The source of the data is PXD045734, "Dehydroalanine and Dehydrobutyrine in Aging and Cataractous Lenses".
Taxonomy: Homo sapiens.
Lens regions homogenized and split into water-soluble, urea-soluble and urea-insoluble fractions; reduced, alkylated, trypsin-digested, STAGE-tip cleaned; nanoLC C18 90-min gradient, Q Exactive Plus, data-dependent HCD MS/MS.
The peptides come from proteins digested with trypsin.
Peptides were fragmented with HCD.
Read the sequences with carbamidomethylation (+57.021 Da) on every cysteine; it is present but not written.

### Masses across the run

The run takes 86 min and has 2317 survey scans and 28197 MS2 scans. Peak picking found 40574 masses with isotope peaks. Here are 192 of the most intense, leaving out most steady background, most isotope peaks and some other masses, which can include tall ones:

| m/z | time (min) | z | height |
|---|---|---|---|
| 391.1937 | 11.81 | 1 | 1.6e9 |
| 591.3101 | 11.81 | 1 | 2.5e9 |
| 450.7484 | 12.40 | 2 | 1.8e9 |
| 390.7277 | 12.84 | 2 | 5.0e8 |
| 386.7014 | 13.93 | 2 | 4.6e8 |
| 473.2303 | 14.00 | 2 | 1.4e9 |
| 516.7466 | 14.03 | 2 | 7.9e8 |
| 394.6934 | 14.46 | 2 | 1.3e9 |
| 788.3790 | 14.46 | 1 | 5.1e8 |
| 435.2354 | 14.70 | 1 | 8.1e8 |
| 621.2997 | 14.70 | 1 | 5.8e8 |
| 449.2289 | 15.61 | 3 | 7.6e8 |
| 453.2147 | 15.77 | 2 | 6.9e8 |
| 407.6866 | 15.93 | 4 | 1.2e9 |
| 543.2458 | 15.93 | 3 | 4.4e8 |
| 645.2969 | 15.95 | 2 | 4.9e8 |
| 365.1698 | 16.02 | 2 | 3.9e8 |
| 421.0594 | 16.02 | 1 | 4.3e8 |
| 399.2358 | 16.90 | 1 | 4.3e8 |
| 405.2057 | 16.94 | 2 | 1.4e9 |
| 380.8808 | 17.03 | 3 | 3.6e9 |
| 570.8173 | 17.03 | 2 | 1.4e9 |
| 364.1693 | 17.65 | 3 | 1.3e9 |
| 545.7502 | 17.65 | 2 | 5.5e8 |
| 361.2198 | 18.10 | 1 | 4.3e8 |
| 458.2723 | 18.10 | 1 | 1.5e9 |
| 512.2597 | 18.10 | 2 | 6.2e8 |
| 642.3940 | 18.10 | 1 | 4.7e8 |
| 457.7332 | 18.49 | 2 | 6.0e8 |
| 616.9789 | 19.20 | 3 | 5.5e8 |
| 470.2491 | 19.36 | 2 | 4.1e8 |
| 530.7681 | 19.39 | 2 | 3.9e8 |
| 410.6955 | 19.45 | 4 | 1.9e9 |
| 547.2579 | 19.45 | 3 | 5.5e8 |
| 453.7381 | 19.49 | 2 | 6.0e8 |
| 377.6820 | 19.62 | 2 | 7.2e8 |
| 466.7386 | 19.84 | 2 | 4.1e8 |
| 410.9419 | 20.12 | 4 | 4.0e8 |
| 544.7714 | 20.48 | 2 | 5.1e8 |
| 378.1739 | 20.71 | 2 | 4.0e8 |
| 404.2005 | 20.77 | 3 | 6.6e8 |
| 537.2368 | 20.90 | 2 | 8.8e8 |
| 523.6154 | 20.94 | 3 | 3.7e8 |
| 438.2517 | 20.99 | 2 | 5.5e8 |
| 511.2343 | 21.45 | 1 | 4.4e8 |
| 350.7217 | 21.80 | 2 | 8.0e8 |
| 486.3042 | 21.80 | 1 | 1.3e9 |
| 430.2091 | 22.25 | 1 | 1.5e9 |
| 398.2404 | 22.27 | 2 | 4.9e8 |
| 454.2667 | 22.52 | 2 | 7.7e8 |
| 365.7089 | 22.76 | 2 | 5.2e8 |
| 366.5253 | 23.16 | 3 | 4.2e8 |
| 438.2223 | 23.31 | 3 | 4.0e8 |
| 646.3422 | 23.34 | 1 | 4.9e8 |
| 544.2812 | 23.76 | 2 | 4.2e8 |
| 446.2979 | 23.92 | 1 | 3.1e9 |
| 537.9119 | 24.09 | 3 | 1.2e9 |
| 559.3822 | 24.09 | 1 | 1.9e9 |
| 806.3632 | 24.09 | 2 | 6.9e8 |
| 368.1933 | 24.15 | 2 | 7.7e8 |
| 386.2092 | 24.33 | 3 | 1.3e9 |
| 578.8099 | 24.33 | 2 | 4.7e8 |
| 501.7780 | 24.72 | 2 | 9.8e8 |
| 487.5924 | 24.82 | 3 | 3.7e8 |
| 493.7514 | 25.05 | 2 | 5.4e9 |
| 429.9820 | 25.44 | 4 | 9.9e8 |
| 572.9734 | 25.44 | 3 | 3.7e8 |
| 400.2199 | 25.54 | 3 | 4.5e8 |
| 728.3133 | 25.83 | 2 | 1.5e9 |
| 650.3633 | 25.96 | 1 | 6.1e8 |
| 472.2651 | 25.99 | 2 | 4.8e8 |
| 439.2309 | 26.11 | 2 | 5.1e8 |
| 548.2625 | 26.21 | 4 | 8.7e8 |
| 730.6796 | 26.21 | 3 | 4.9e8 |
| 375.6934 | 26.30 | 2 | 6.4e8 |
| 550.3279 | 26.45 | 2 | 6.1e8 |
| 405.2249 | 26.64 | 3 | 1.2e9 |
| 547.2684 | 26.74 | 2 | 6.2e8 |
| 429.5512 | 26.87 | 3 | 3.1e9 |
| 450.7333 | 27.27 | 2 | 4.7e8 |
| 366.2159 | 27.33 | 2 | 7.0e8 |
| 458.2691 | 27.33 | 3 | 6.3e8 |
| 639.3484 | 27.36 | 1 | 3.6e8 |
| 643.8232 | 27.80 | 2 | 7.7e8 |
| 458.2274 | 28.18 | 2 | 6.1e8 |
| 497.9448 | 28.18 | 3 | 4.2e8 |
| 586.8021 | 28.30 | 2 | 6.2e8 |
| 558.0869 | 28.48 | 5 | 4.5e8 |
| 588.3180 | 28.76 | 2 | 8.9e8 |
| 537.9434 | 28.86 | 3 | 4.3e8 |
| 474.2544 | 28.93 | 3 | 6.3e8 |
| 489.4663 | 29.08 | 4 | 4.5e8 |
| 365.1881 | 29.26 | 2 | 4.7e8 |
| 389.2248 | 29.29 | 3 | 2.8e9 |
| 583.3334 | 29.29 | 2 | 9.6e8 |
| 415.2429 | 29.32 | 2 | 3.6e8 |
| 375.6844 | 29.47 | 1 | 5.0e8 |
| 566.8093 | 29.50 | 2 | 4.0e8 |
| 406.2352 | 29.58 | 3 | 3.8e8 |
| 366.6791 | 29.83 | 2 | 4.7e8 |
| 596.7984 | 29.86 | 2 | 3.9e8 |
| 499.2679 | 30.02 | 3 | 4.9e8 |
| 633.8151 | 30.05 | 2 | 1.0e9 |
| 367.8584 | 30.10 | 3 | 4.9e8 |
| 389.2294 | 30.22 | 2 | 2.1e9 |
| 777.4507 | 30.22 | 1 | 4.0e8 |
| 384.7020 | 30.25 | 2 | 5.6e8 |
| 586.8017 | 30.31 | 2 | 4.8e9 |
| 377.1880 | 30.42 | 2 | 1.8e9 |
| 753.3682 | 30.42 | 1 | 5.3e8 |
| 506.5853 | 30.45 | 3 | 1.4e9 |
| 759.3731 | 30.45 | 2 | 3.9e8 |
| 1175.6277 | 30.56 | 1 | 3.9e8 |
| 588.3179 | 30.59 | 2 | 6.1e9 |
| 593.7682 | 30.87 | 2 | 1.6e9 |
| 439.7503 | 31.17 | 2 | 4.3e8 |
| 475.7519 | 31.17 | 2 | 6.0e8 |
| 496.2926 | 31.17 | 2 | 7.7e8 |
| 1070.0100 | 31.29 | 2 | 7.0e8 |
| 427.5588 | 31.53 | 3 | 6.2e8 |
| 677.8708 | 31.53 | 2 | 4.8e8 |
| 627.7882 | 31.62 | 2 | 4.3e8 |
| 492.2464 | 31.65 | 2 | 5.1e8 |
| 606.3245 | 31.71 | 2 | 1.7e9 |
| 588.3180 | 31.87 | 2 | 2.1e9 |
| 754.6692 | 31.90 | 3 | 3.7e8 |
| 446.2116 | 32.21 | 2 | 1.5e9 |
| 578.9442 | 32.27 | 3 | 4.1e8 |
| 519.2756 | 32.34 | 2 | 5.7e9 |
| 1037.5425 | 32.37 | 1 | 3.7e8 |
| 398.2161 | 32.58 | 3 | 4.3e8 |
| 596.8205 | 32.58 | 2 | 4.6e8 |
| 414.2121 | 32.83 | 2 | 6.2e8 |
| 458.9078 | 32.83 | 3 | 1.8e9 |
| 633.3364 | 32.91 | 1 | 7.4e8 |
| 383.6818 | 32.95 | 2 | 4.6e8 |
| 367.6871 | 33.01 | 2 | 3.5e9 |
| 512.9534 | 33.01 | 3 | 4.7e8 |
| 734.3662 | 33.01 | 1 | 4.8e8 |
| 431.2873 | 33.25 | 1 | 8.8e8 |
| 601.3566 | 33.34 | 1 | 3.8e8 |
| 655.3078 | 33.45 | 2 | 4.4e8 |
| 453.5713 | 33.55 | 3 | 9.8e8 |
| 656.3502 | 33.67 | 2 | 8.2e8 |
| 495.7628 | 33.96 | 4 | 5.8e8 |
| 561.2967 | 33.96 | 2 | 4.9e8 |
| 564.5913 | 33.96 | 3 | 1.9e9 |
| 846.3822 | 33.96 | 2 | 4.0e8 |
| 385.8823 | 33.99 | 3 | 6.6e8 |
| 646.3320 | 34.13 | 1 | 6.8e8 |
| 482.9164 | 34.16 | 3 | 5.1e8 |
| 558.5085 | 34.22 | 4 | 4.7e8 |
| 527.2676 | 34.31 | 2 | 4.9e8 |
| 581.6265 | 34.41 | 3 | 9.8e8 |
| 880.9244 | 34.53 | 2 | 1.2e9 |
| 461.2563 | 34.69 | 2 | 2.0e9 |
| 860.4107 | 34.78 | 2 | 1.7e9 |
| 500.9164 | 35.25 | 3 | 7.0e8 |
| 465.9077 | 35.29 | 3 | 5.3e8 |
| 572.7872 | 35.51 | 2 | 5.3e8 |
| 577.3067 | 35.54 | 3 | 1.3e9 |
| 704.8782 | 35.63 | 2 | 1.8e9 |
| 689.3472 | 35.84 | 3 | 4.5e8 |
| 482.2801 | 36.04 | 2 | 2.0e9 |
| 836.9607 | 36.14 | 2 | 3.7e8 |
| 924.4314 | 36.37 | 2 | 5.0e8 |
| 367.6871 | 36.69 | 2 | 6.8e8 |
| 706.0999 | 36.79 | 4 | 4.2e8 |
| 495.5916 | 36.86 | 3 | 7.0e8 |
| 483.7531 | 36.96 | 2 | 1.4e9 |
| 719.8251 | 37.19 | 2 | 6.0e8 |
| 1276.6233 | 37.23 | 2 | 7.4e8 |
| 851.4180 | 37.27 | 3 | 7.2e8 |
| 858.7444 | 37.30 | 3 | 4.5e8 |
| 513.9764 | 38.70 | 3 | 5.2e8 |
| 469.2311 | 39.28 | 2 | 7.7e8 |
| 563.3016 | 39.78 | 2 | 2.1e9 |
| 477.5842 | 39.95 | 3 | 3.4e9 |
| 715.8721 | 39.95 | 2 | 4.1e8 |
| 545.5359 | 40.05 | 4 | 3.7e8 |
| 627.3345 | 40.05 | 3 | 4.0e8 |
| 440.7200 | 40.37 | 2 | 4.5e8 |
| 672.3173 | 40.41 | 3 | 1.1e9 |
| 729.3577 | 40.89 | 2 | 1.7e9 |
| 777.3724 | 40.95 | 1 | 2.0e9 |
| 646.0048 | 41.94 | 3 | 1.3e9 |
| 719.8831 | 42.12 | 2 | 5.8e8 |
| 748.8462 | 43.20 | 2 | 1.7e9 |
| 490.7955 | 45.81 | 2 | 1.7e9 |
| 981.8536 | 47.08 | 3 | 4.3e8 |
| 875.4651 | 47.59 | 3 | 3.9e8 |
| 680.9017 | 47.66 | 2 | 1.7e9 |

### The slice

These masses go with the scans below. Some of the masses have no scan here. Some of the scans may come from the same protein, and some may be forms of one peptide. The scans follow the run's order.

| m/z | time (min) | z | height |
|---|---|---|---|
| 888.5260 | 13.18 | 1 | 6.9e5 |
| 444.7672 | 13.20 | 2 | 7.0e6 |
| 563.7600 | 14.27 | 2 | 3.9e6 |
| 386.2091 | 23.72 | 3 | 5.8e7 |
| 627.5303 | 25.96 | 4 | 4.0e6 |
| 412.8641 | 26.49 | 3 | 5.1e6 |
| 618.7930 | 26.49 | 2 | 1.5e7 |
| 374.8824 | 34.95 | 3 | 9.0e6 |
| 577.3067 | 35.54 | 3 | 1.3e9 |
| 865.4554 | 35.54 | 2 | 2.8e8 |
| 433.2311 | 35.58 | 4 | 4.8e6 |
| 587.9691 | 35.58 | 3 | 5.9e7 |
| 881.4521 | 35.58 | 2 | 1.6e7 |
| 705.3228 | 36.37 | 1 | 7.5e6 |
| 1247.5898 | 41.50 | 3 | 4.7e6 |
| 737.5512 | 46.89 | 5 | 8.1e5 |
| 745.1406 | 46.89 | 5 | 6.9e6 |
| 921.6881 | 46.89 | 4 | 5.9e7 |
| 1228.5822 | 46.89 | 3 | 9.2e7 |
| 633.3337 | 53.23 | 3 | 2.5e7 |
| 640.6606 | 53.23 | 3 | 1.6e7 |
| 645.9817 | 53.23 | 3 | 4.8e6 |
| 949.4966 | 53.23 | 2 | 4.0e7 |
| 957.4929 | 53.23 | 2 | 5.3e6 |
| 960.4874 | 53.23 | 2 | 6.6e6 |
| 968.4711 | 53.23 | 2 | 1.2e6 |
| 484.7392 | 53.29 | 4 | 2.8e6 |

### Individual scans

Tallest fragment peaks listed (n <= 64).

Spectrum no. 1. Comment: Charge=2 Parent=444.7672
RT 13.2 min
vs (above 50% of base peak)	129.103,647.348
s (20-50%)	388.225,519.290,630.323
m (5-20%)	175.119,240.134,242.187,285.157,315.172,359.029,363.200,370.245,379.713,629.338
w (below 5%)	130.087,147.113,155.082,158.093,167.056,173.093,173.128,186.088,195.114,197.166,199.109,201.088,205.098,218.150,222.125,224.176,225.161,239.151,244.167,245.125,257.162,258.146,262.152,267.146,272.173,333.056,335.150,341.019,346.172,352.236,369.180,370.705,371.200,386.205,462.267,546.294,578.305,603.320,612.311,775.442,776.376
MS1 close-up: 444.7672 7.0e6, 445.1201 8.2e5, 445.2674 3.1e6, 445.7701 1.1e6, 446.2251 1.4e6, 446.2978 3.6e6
Peptide matches:
  LKQGVTSR: confident, 99%
Ion assignments: y1 = 175.12; y2 = 262.15; y3 = 363.20; y4 = 462.27; y5 = 519.29; y6 = 647.35; y7 = 775.44; y7 2+ = 388.23; b2 = 242.19; b3 = 370.25; y1-NH3 = 158.09; y2-NH3 = 245.13; y3-NH3 = 346.17; y6-H2O = 629.34; y6-NH3 = 630.32; y6-H2O 2+ = 315.17; y7-NH3 2+ = 379.71; b2-H2O = 224.18; b2-NH3 = 225.16; b3-H2O = 352.24; internal QG = 186.09; internal GVT-H2O = 240.13; internal KQ = 257.16; internal GVT = 258.15; internal QGV = 285.16; internal QGVT = 386.21

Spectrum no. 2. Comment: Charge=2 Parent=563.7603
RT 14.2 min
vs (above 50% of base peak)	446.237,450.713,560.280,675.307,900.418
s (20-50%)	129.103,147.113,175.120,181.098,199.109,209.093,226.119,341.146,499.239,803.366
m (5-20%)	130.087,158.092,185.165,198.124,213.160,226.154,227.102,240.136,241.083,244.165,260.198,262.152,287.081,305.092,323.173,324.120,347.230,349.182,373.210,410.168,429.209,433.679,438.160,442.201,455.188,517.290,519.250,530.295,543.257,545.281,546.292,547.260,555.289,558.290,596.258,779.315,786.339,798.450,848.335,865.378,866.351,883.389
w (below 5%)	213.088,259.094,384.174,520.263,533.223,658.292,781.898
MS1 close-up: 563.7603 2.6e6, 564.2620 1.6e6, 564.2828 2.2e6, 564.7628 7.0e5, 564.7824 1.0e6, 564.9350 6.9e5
Peptide matches:
  EPPQDNPSSR: confident, 99%
Ion assignments: y1 = 175.12; y2 = 262.15; y3 = 349.18; y4 = 446.24; y5 = 560.28; y6 = 675.31; y7 = 803.37; y8 = 900.42; y8 2+ = 450.71; y9 2+ = 499.24; b2 = 227.10; b8 = 865.38; y1-NH3 = 158.09; y4-NH3 = 429.21; y5-NH3 = 543.26; y7-NH3 = 786.34; y8-NH3 = 883.39; y8-NH3 2+ = 442.20; b2-H2O = 209.09; a2 = 199.11; internal PQ-CO = 198.12; internal PQ = 226.12; internal PPQ = 323.17; internal PQD = 341.15; internal PQDN = 455.19

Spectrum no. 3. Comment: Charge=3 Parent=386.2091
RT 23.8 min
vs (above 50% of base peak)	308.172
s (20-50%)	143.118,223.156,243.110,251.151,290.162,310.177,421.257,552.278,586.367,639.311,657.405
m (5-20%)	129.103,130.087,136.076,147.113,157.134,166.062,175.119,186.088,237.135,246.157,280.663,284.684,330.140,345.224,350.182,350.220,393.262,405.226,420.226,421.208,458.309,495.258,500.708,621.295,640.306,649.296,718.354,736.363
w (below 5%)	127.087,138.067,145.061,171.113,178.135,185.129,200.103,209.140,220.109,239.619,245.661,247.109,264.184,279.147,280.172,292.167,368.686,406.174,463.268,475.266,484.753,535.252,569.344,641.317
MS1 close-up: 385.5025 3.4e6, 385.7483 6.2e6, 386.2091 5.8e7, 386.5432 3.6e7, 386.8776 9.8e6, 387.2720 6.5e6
Peptide matches:
  AVHLPSGGQYK: confident, 99%
Ion assignments: y1 = 147.11; y2 = 310.18; y4 = 495.26; y5 = 552.28; y6 = 639.31; y7 = 736.36; y7 2+ = 368.69; b2 = 171.11; b3 = 308.17; b4 = 421.26; y1-H2O = 129.10; y1-NH3 = 130.09; y2-H2O = 292.17; y3-H2O = 420.23; y3-NH3 = 421.21; y4-NH3 2+ = 239.62; y5-NH3 = 535.25; y6-H2O = 621.30; y7-H2O = 718.35; y9-H2O 2+ = 484.75; b3-H2O = 290.16; a2 = 143.12; a4 = 393.26; internal SG = 145.06; internal GQ = 186.09; internal VH-CO = 209.14; internal HL-CO = 223.16; internal VH = 237.14; internal GGQ = 243.11; internal HL = 251.15; internal SGGQ = 330.14; internal VHL = 350.22; internal GGQY = 406.17; imm(Y) = 136.08

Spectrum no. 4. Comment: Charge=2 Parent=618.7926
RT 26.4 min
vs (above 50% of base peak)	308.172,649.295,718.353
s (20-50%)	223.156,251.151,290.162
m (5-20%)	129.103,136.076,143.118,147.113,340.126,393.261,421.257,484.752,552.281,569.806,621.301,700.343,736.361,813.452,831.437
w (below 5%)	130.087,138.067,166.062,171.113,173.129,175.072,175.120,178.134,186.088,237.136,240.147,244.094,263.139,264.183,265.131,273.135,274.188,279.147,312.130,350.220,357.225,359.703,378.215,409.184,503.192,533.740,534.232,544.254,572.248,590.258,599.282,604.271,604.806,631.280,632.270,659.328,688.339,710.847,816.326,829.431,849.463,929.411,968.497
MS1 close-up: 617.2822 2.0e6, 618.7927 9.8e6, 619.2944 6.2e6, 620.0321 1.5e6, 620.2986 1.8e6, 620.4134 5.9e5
Compared with scan 3, the neutral mass is about 79.97 Da heavier. Shared peaks include that scan's b2, b3, b4, y1 and y5. Moved by the same mass: scan 3's y7 to 816.33.
Peptide matches:
  AVHLPS[+79.9663]GGQYK: confident, 98%
Ion assignments: y1 = 147.11; y5 = 552.28; y7 = 816.33; y8 = 929.41; y9 2+ = 533.74; b2 = 171.11; b3 = 308.17; b4 = 421.26; y1-H2O = 129.10; y1-NH3 = 130.09; y6-H3PO4 = 621.30; y7-H3PO4 = 718.35; y8-H3PO4 = 831.44; y9-H3PO4 = 968.50; y9-H3PO4 2+ = 484.75; b3-H2O = 290.16; b9-H3PO4 = 829.43; a2 = 143.12; a4 = 393.26; precursor-H3PO4 2+ = 569.81; internal GQ = 186.09; internal HL-CO = 223.16; internal VH = 237.14; internal HL = 251.15; internal VHL = 350.22; imm(Y) = 136.08

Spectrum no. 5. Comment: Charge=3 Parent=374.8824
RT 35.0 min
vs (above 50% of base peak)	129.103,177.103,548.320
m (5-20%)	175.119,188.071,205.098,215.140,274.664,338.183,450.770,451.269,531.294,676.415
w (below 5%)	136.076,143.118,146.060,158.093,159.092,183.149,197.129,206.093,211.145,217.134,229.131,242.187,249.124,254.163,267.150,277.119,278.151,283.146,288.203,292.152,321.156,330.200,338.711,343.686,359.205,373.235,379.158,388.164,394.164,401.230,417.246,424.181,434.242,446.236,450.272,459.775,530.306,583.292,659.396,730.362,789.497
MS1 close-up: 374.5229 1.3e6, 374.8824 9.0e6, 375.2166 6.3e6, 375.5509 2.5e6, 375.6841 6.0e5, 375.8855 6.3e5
Peptide matches:
  GFELKPLYR: confident, 99%
Ion assignments: y1 = 175.12; y2 = 338.18; y3 = 451.27; y4 = 548.32; y4 2+ = 274.66; y5 = 676.42; y5 2+ = 338.71; y6 = 789.50; y7 2+ = 459.78; b2 = 205.10; y1-NH3 = 158.09; y2-NH3 = 321.16; y3-NH3 = 434.24; y4-H2O = 530.31; y4-NH3 = 531.29; y5-NH3 = 659.40; y5-NH3 2+ = 330.20; y7-H2O 2+ = 450.77; a2 = 177.10; internal PL-CO = 183.15; internal PL = 211.15; internal LK = 242.19; internal FE-CO = 249.12; internal FE = 277.12; imm(Y) = 136.08

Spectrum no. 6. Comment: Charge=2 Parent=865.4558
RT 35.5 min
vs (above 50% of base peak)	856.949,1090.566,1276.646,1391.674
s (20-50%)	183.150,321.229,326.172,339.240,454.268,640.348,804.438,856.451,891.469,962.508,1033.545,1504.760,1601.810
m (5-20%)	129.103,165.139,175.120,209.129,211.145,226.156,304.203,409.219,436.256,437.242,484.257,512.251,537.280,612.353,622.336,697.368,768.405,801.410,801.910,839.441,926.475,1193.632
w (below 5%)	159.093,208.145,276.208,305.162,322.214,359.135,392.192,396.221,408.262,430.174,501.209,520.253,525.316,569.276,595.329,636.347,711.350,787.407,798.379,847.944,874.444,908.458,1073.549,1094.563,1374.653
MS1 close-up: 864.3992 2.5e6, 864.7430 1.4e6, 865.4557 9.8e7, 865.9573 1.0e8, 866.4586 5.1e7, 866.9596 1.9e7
Peptide matches:
  KPIDWGAASPAVQSFR: confident, 99%
Ion assignments: y1 = 175.12; y3 = 409.22; y4 = 537.28; y5 = 636.35; y7 = 804.44; y8 = 891.47; y9 = 962.51; y10 = 1033.55; y11 = 1090.57; y12 = 1276.65; y13 = 1391.67; y14 = 1504.76; y15 = 1601.81; y15 2+ = 801.41; b2 = 226.16; b3 = 339.24; b4 = 454.27; b5 = 640.35; b6 = 697.37; b7 = 768.41; b8 = 839.44; b9 = 926.48; b11 = 1094.56; b12 = 1193.63; y2-NH3 = 305.16; y3-NH3 = 392.19; y4-NH3 = 520.25; y7-NH3 = 787.41; y8-NH3 = 874.44; y11-NH3 = 1073.55; y13-NH3 = 1374.65; b2-H2O = 208.15; b2-NH3 = 209.13; b3-H2O = 321.23; b3-NH3 = 322.21; b4-H2O = 436.26; b4-NH3 = 437.24; b5-H2O = 622.34; b9-H2O = 908.46; a5 = 612.35; precursor-H2O 2+ = 856.45; precursor-NH3 2+ = 856.95; internal PI-CO = 183.15; internal PI = 211.15; internal PID = 326.17; internal DWG = 359.14; internal DWGA = 430.17; internal PIDW = 512.25; internal PIDWG = 569.28; imm(W) = 159.09; y15 2+ M+1 = 801.91

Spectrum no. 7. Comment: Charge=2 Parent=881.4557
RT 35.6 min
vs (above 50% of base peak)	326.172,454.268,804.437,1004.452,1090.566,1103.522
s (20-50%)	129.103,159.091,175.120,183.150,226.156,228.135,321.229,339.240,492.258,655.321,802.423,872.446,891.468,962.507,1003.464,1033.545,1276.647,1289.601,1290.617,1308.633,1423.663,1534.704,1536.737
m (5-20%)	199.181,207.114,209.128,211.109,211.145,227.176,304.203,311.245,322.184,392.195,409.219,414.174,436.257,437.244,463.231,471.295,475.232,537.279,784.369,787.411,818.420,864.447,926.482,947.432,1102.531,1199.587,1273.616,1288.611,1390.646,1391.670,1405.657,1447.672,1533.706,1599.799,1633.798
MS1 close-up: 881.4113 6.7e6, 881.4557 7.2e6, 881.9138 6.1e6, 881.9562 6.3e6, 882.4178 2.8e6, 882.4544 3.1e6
Against scan 6, this peptide measures about 32.00 Da heavier. Shared peaks include scan 6's y1, y3, y4, y7, y8, y9, y10 and y11. Shifted by that mass: scan 6's y12 to 1308.63, y13 to 1423.66, y14 to 1536.74, y15 to 1633.80.
Peptide matches:
  KPIDW[+31.9898]GAASPAVQSFR: probable, 90%
Ion assignments: y1 = 175.12; y2 = 322.18; y3 = 409.22; y4 = 537.28; y7 = 804.44; y8 = 891.47; y9 = 962.51; y10 = 1033.55; y11 = 1090.57; y12 = 1308.63; y13 = 1423.66; y14 = 1536.74; y15 = 1633.80; b2 = 226.16; b3 = 339.24; b4 = 454.27; y3-NH3 = 392.20; y7-NH3 = 787.41; y12-H2O = 1290.62; y13-H2O = 1405.66; b2-NH3 = 209.13; b3-H2O = 321.23; b4-H2O = 436.26; b4-NH3 = 437.24; a3 = 311.25; precursor-H2O 2+ = 872.45; internal PI-CO = 183.15; internal PI = 211.15; internal VQ = 228.14; internal PID = 326.17; imm(W) = 159.09

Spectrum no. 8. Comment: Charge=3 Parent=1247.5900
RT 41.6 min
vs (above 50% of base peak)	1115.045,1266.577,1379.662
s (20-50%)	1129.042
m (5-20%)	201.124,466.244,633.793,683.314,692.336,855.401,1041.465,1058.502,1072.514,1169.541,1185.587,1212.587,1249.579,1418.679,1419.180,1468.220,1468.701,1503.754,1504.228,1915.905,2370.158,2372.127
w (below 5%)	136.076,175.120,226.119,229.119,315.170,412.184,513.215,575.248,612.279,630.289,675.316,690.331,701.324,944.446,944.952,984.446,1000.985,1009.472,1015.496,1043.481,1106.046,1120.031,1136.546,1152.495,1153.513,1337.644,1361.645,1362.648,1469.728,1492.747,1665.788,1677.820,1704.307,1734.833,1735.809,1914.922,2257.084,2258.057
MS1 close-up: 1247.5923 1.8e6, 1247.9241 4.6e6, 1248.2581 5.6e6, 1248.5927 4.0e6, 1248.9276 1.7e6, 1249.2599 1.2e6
Peptide matches: no peptide assigned

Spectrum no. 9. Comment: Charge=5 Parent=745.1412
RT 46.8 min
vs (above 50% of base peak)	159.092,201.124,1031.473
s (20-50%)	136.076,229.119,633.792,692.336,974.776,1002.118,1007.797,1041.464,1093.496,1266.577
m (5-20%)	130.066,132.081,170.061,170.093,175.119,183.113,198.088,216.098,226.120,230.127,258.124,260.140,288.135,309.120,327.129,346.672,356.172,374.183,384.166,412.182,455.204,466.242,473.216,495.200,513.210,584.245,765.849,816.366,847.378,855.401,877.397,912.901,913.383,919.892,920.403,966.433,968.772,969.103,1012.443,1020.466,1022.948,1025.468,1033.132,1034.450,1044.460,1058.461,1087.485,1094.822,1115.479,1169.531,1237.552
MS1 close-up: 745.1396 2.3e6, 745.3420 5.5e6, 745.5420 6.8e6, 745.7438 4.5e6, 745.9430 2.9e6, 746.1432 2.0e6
Peptide matches: unknown

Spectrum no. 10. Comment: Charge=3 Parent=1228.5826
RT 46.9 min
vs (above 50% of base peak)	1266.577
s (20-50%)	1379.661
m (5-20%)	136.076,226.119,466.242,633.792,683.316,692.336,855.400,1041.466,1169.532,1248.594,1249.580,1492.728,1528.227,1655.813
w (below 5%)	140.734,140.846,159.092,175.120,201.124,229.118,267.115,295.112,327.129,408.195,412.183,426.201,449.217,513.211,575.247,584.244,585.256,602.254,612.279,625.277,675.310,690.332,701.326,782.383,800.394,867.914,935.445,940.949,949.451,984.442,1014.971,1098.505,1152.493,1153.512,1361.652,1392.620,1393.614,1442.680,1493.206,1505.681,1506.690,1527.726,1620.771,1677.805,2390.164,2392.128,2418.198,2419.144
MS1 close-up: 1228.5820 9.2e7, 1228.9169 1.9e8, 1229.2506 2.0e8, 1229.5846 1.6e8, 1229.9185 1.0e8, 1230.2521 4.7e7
Peptide matches:
  VEGGTWAVYERPNFAGYMYILPQGEYPEYQR: confident, 99%
Ion assignments: y1 = 175.12; y3 = 466.24; y5 = 692.34; y6 = 855.40; y7 = 984.44; y8 = 1041.47; y9 = 1169.53; y10 = 1266.58; y10 2+ = 633.79; y11 = 1379.66; y11 2+ = 690.33; y13 = 1655.81; y23 2+ = 1442.68; y25 2+ = 1527.73; y26 2+ = 1620.77; b2 = 229.12; b7 = 701.33; b8 = 800.39; b11 = 1248.59; b15 = 1677.81; b16 2+ = 867.91; b17 2+ = 949.45; b18 2+ = 1014.97; y3-NH3 = 449.22; y5-NH3 = 675.31; y9-NH3 = 1152.49; y10-NH3 2+ = 625.28; y11-H2O = 1361.65; b5-H2O = 426.20; b6-H2O = 612.28; b7-H2O = 683.32; b8-H2O = 782.38; a2 = 201.12; internal PQ = 226.12; internal YM-CO = 267.12; internal YM = 295.11; internal MYI = 408.20; internal PQGE = 412.18; internal PQGEY = 575.25; imm(Y) = 136.08; imm(W) = 159.09; y25 2+ M+1 = 1528.23

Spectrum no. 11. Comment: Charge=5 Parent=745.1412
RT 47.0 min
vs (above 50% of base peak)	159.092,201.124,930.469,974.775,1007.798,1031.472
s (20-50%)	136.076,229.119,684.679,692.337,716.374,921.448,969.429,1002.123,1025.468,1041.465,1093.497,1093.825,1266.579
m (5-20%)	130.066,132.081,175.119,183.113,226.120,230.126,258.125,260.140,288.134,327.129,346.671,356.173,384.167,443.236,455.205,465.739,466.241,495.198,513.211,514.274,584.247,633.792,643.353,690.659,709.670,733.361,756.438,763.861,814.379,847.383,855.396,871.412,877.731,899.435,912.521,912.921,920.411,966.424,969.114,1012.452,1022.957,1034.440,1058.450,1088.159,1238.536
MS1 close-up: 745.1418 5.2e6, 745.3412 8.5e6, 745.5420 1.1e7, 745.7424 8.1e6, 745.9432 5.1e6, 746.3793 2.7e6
Peptide matches: unidentified

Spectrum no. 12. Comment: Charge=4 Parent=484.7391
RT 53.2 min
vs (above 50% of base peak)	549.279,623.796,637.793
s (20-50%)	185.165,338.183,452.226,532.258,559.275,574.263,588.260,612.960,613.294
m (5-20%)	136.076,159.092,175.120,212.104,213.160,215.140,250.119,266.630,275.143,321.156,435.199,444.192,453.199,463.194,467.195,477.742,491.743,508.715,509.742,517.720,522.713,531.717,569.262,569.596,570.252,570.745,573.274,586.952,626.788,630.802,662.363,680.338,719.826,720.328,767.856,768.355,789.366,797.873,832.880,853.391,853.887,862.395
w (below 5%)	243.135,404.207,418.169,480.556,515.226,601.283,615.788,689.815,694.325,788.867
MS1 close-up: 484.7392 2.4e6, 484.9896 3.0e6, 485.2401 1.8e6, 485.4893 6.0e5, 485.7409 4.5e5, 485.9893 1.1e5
Peptide matches:
  VLEGVWIFYELPNYR, carrying a calcium ion in place of two protons (+37.947 Da) at an undetermined site: probable, 90%
Ion assignments: y1 = 175.12; y2 = 338.18; y3 = 452.23; y4 = 549.28; y4 2+ = 275.14; y5 = 662.36; y8 2+ = 570.25; y9 2+ = 626.79; y10 2+ = 719.83; y12 2+ = 797.87; y13 2+ = 862.40; b2 = 213.16; y2-NH3 = 321.16; y3-NH3 = 435.20; y4-NH3 = 532.26; y4-NH3 2+ = 266.63; y12-H2O 2+ = 788.87; y12-NH3 2+ = 789.37; y13-H2O 2+ = 853.39; y13-NH3 2+ = 853.89; a2 = 185.17; internal PN = 212.10; internal LE-CO = 215.14; internal LE = 243.14; imm(Y) = 136.08; imm(W) = 159.09; y10 2+ M+1 = 720.33

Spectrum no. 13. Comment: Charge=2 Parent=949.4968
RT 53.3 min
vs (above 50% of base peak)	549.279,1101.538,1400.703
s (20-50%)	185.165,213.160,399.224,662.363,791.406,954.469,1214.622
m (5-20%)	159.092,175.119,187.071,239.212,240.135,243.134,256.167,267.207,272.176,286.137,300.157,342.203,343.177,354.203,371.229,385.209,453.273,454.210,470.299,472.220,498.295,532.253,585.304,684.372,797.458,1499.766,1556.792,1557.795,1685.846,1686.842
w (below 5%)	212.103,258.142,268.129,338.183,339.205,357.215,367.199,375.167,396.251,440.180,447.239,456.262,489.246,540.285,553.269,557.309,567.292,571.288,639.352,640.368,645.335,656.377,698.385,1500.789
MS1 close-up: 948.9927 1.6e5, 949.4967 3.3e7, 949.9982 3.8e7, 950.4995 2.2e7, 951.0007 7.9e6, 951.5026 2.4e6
Against scan 12, the neutral mass is about 37.95 Da lighter. Recurring here: that scan's b2, y1, y2, y4 and y5.
Peptide matches:
  VLEGVWIFYELPNYR: confident, 99%
Ion assignments: y1 = 175.12; y2 = 338.18; y4 = 549.28; y5 = 662.36; y6 = 791.41; y7 = 954.47; y8 = 1101.54; y9 = 1214.62; y10 = 1400.70; y11 = 1499.77; y12 = 1556.79; y13 = 1685.85; b2 = 213.16; b3 = 342.20; b4 = 399.22; b5 = 498.30; b6 = 684.37; b7 = 797.46; y4-NH3 = 532.25; y5-NH3 = 645.34; a2 = 185.17; a4 = 371.23; a5 = 470.30; a6 = 656.38; internal EG = 187.07; internal PN = 212.10; internal LE = 243.13; internal LEG = 300.16; internal GVW = 343.18; internal PNY = 375.17; internal FYE = 440.18; internal WIF = 447.24; internal GVWI = 456.26; internal EGVW = 472.22; internal IFYE = 553.27; imm(W) = 159.09; y12 M+1 = 1557.80; y13 M+1 = 1686.84

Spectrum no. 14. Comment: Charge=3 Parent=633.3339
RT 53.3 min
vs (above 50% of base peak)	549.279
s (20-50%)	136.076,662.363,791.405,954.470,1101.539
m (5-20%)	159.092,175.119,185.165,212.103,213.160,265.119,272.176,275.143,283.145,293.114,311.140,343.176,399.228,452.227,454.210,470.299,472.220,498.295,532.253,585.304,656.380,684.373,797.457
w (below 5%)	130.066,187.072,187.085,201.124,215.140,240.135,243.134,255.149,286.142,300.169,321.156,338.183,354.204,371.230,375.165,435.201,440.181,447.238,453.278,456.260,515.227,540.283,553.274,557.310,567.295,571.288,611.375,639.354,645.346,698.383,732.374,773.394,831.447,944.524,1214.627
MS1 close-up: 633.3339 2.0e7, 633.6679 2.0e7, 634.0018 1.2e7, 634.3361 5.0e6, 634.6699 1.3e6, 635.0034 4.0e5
Same neutral mass as scan 13, in a different charge state and at about the same time. Shared peaks include scan 13's y1, y2, y4, y5, y6, y7, y8 and y9.
Peptide matches:
  VLEGVWIFYELPNYR: confident, 99%
Ion assignments: y1 = 175.12; y2 = 338.18; y3 = 452.23; y4 = 549.28; y4 2+ = 275.14; y5 = 662.36; y6 = 791.41; y7 = 954.47; y8 = 1101.54; y9 = 1214.63; b2 = 213.16; b4 = 399.23; b5 = 498.30; b6 = 684.37; b7 = 797.46; b8 = 944.52; y2-NH3 = 321.16; y3-NH3 = 435.20; y4-NH3 = 532.25; y6-H2O = 773.39; a2 = 185.17; a4 = 371.23; a5 = 470.30; a6 = 656.38; internal EG = 187.07; internal PN = 212.10; internal LE-CO = 215.14; internal LE = 243.13; internal YE-CO = 265.12; internal FY-CO = 283.15; internal EGV = 286.14; internal YE = 293.11; internal FY = 311.14; internal GVW = 343.18; internal PNY = 375.17; internal FYE = 440.18; internal WIF = 447.24; internal GVWI = 456.26; internal EGVW = 472.22; imm(Y) = 136.08; imm(W) = 159.09

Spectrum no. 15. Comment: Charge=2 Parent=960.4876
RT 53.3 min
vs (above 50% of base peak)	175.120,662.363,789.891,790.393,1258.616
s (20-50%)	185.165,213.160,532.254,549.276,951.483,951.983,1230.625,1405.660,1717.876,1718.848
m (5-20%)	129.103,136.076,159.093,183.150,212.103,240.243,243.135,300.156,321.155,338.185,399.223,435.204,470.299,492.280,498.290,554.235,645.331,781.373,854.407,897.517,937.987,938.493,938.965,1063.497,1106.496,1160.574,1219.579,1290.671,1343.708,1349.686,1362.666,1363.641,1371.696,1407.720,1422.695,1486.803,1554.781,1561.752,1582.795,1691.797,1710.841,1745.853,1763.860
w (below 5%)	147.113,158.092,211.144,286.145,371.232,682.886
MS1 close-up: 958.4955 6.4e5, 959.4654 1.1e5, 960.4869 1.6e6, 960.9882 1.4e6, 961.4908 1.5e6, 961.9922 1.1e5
Relative to scan 14, this peptide measures about 21.98 Da heavier. Recurring here: that scan's b2, b4, b5, y1, y2, y4 and y5.
Peptide matches:
  VLEGVWIFYELPNYR with a sodium ion in place of a proton (+21.982 Da); the site is not settled: probable, 90%
Ion assignments: y1 = 175.12; y2 = 338.19; y4 = 549.28; y5 = 662.36; y10 = 1422.70; y12 2+ = 789.89; y13 2+ = 854.41; b2 = 213.16; b4 = 399.22; b5 = 498.29; b10 = 1258.62; b11 = 1371.70; b13 = 1582.80; b14 = 1745.85; y1-NH3 = 158.09; y2-NH3 = 321.16; y3-NH3 = 435.20; y4-NH3 = 532.25; y5-NH3 = 645.33; y8-NH3 = 1106.50; y9-NH3 = 1219.58; y10-NH3 = 1405.66; y12-NH3 = 1561.75; y12-NH3 2+ = 781.37; a2 = 185.17; a4 = 371.23; a5 = 470.30; a10 = 1230.63; a11 = 1343.71; precursor-H2O 2+ = 951.48; precursor-NH3 2+ = 951.98; internal LP-CO = 183.15; internal LP = 211.14; internal PN = 212.10; internal LE = 243.14; internal LEG = 300.16; imm(Y) = 136.08; imm(W) = 159.09; y12 2+ M+1 = 790.39

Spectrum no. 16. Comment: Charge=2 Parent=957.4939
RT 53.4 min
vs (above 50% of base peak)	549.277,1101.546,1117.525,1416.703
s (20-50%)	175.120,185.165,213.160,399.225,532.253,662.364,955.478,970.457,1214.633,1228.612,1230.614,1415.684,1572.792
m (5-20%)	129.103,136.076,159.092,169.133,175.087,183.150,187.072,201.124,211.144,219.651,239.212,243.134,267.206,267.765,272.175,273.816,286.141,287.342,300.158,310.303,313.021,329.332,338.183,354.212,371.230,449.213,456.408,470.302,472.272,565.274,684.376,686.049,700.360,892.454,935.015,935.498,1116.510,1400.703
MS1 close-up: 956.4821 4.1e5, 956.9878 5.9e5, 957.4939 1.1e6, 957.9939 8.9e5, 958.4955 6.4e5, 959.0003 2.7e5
Peptide matches: unidentified

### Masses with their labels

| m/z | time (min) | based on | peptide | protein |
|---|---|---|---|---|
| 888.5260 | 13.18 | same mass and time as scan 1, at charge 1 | LKQGVTSR | GJA3 |
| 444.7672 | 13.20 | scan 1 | LKQGVTSR | GJA3 |
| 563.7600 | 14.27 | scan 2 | EPPQDNPSSR | GJA3 |
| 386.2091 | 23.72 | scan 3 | AVHLPSGGQYK | CRYGS |
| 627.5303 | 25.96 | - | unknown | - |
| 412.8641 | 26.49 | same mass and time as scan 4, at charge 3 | AVHLPS[+79.9663]GGQYK | CRYGS |
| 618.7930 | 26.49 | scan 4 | AVHLPS[+79.9663]GGQYK | CRYGS |
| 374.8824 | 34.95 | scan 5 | GFELKPLYR | GJA3 |
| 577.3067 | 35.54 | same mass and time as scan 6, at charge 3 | KPIDWGAASPAVQSFR | CRYGS |
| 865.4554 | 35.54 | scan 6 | KPIDWGAASPAVQSFR | CRYGS |
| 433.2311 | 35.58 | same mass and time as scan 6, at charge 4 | KPIDWGAASPAVQSFR | CRYGS |
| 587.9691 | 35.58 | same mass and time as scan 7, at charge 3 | KPIDW[+31.9898]GAASPAVQSFR | CRYGS |
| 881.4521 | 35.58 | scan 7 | KPIDW[+31.9898]GAASPAVQSFR | CRYGS |
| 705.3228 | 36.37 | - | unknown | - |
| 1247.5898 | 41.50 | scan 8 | unknown | - |
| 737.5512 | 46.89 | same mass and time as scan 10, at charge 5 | VEGGTWAVYERPNFAGYMYILPQGEYPEYQR | CRYGS |
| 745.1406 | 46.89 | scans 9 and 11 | unknown | - |
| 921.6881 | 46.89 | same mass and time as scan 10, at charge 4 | VEGGTWAVYERPNFAGYMYILPQGEYPEYQR | CRYGS |
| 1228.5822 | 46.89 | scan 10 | VEGGTWAVYERPNFAGYMYILPQGEYPEYQR | CRYGS |
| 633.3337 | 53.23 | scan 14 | VLEGVWIFYELPNYR | CRYGS |
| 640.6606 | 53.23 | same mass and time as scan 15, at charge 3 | VLEGVWIFYELPNYR plus a sodium ion in place of a proton (+21.982 Da), site not determined | CRYGS |
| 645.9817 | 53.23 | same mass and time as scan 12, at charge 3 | VLEGVWIFYELPNYR + a calcium ion in place of two protons (+37.947 Da) (site open) | CRYGS |
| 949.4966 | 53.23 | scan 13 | VLEGVWIFYELPNYR | CRYGS |
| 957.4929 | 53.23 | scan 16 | unknown | - |
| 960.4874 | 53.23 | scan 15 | VLEGVWIFYELPNYR with a sodium ion in place of a proton (+21.982 Da) (unlocalised) | CRYGS |
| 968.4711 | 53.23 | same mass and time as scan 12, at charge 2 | VLEGVWIFYELPNYR + a calcium ion in place of two protons (+37.947 Da) (site open) | CRYGS |
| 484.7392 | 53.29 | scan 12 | VLEGVWIFYELPNYR with a calcium ion in place of two protons (+37.947 Da); the site is not settled | CRYGS |

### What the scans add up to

- Scans 1, 2 and 5: 3 peptides of Gap junction alpha-3 protein (GJA3, Q9Y6H8). These scans cover residues 124-133, 172-180 and 230-237 of its 435 residues.
- Scans 3, 4, 6, 7, 10, 12, 13, 14 and 15: 4 peptides of Gamma-crystallin S (CRYGS, P22914). These scans cover residues 42-72, 85-95, 132-146 and 159-174 of its 178 residues.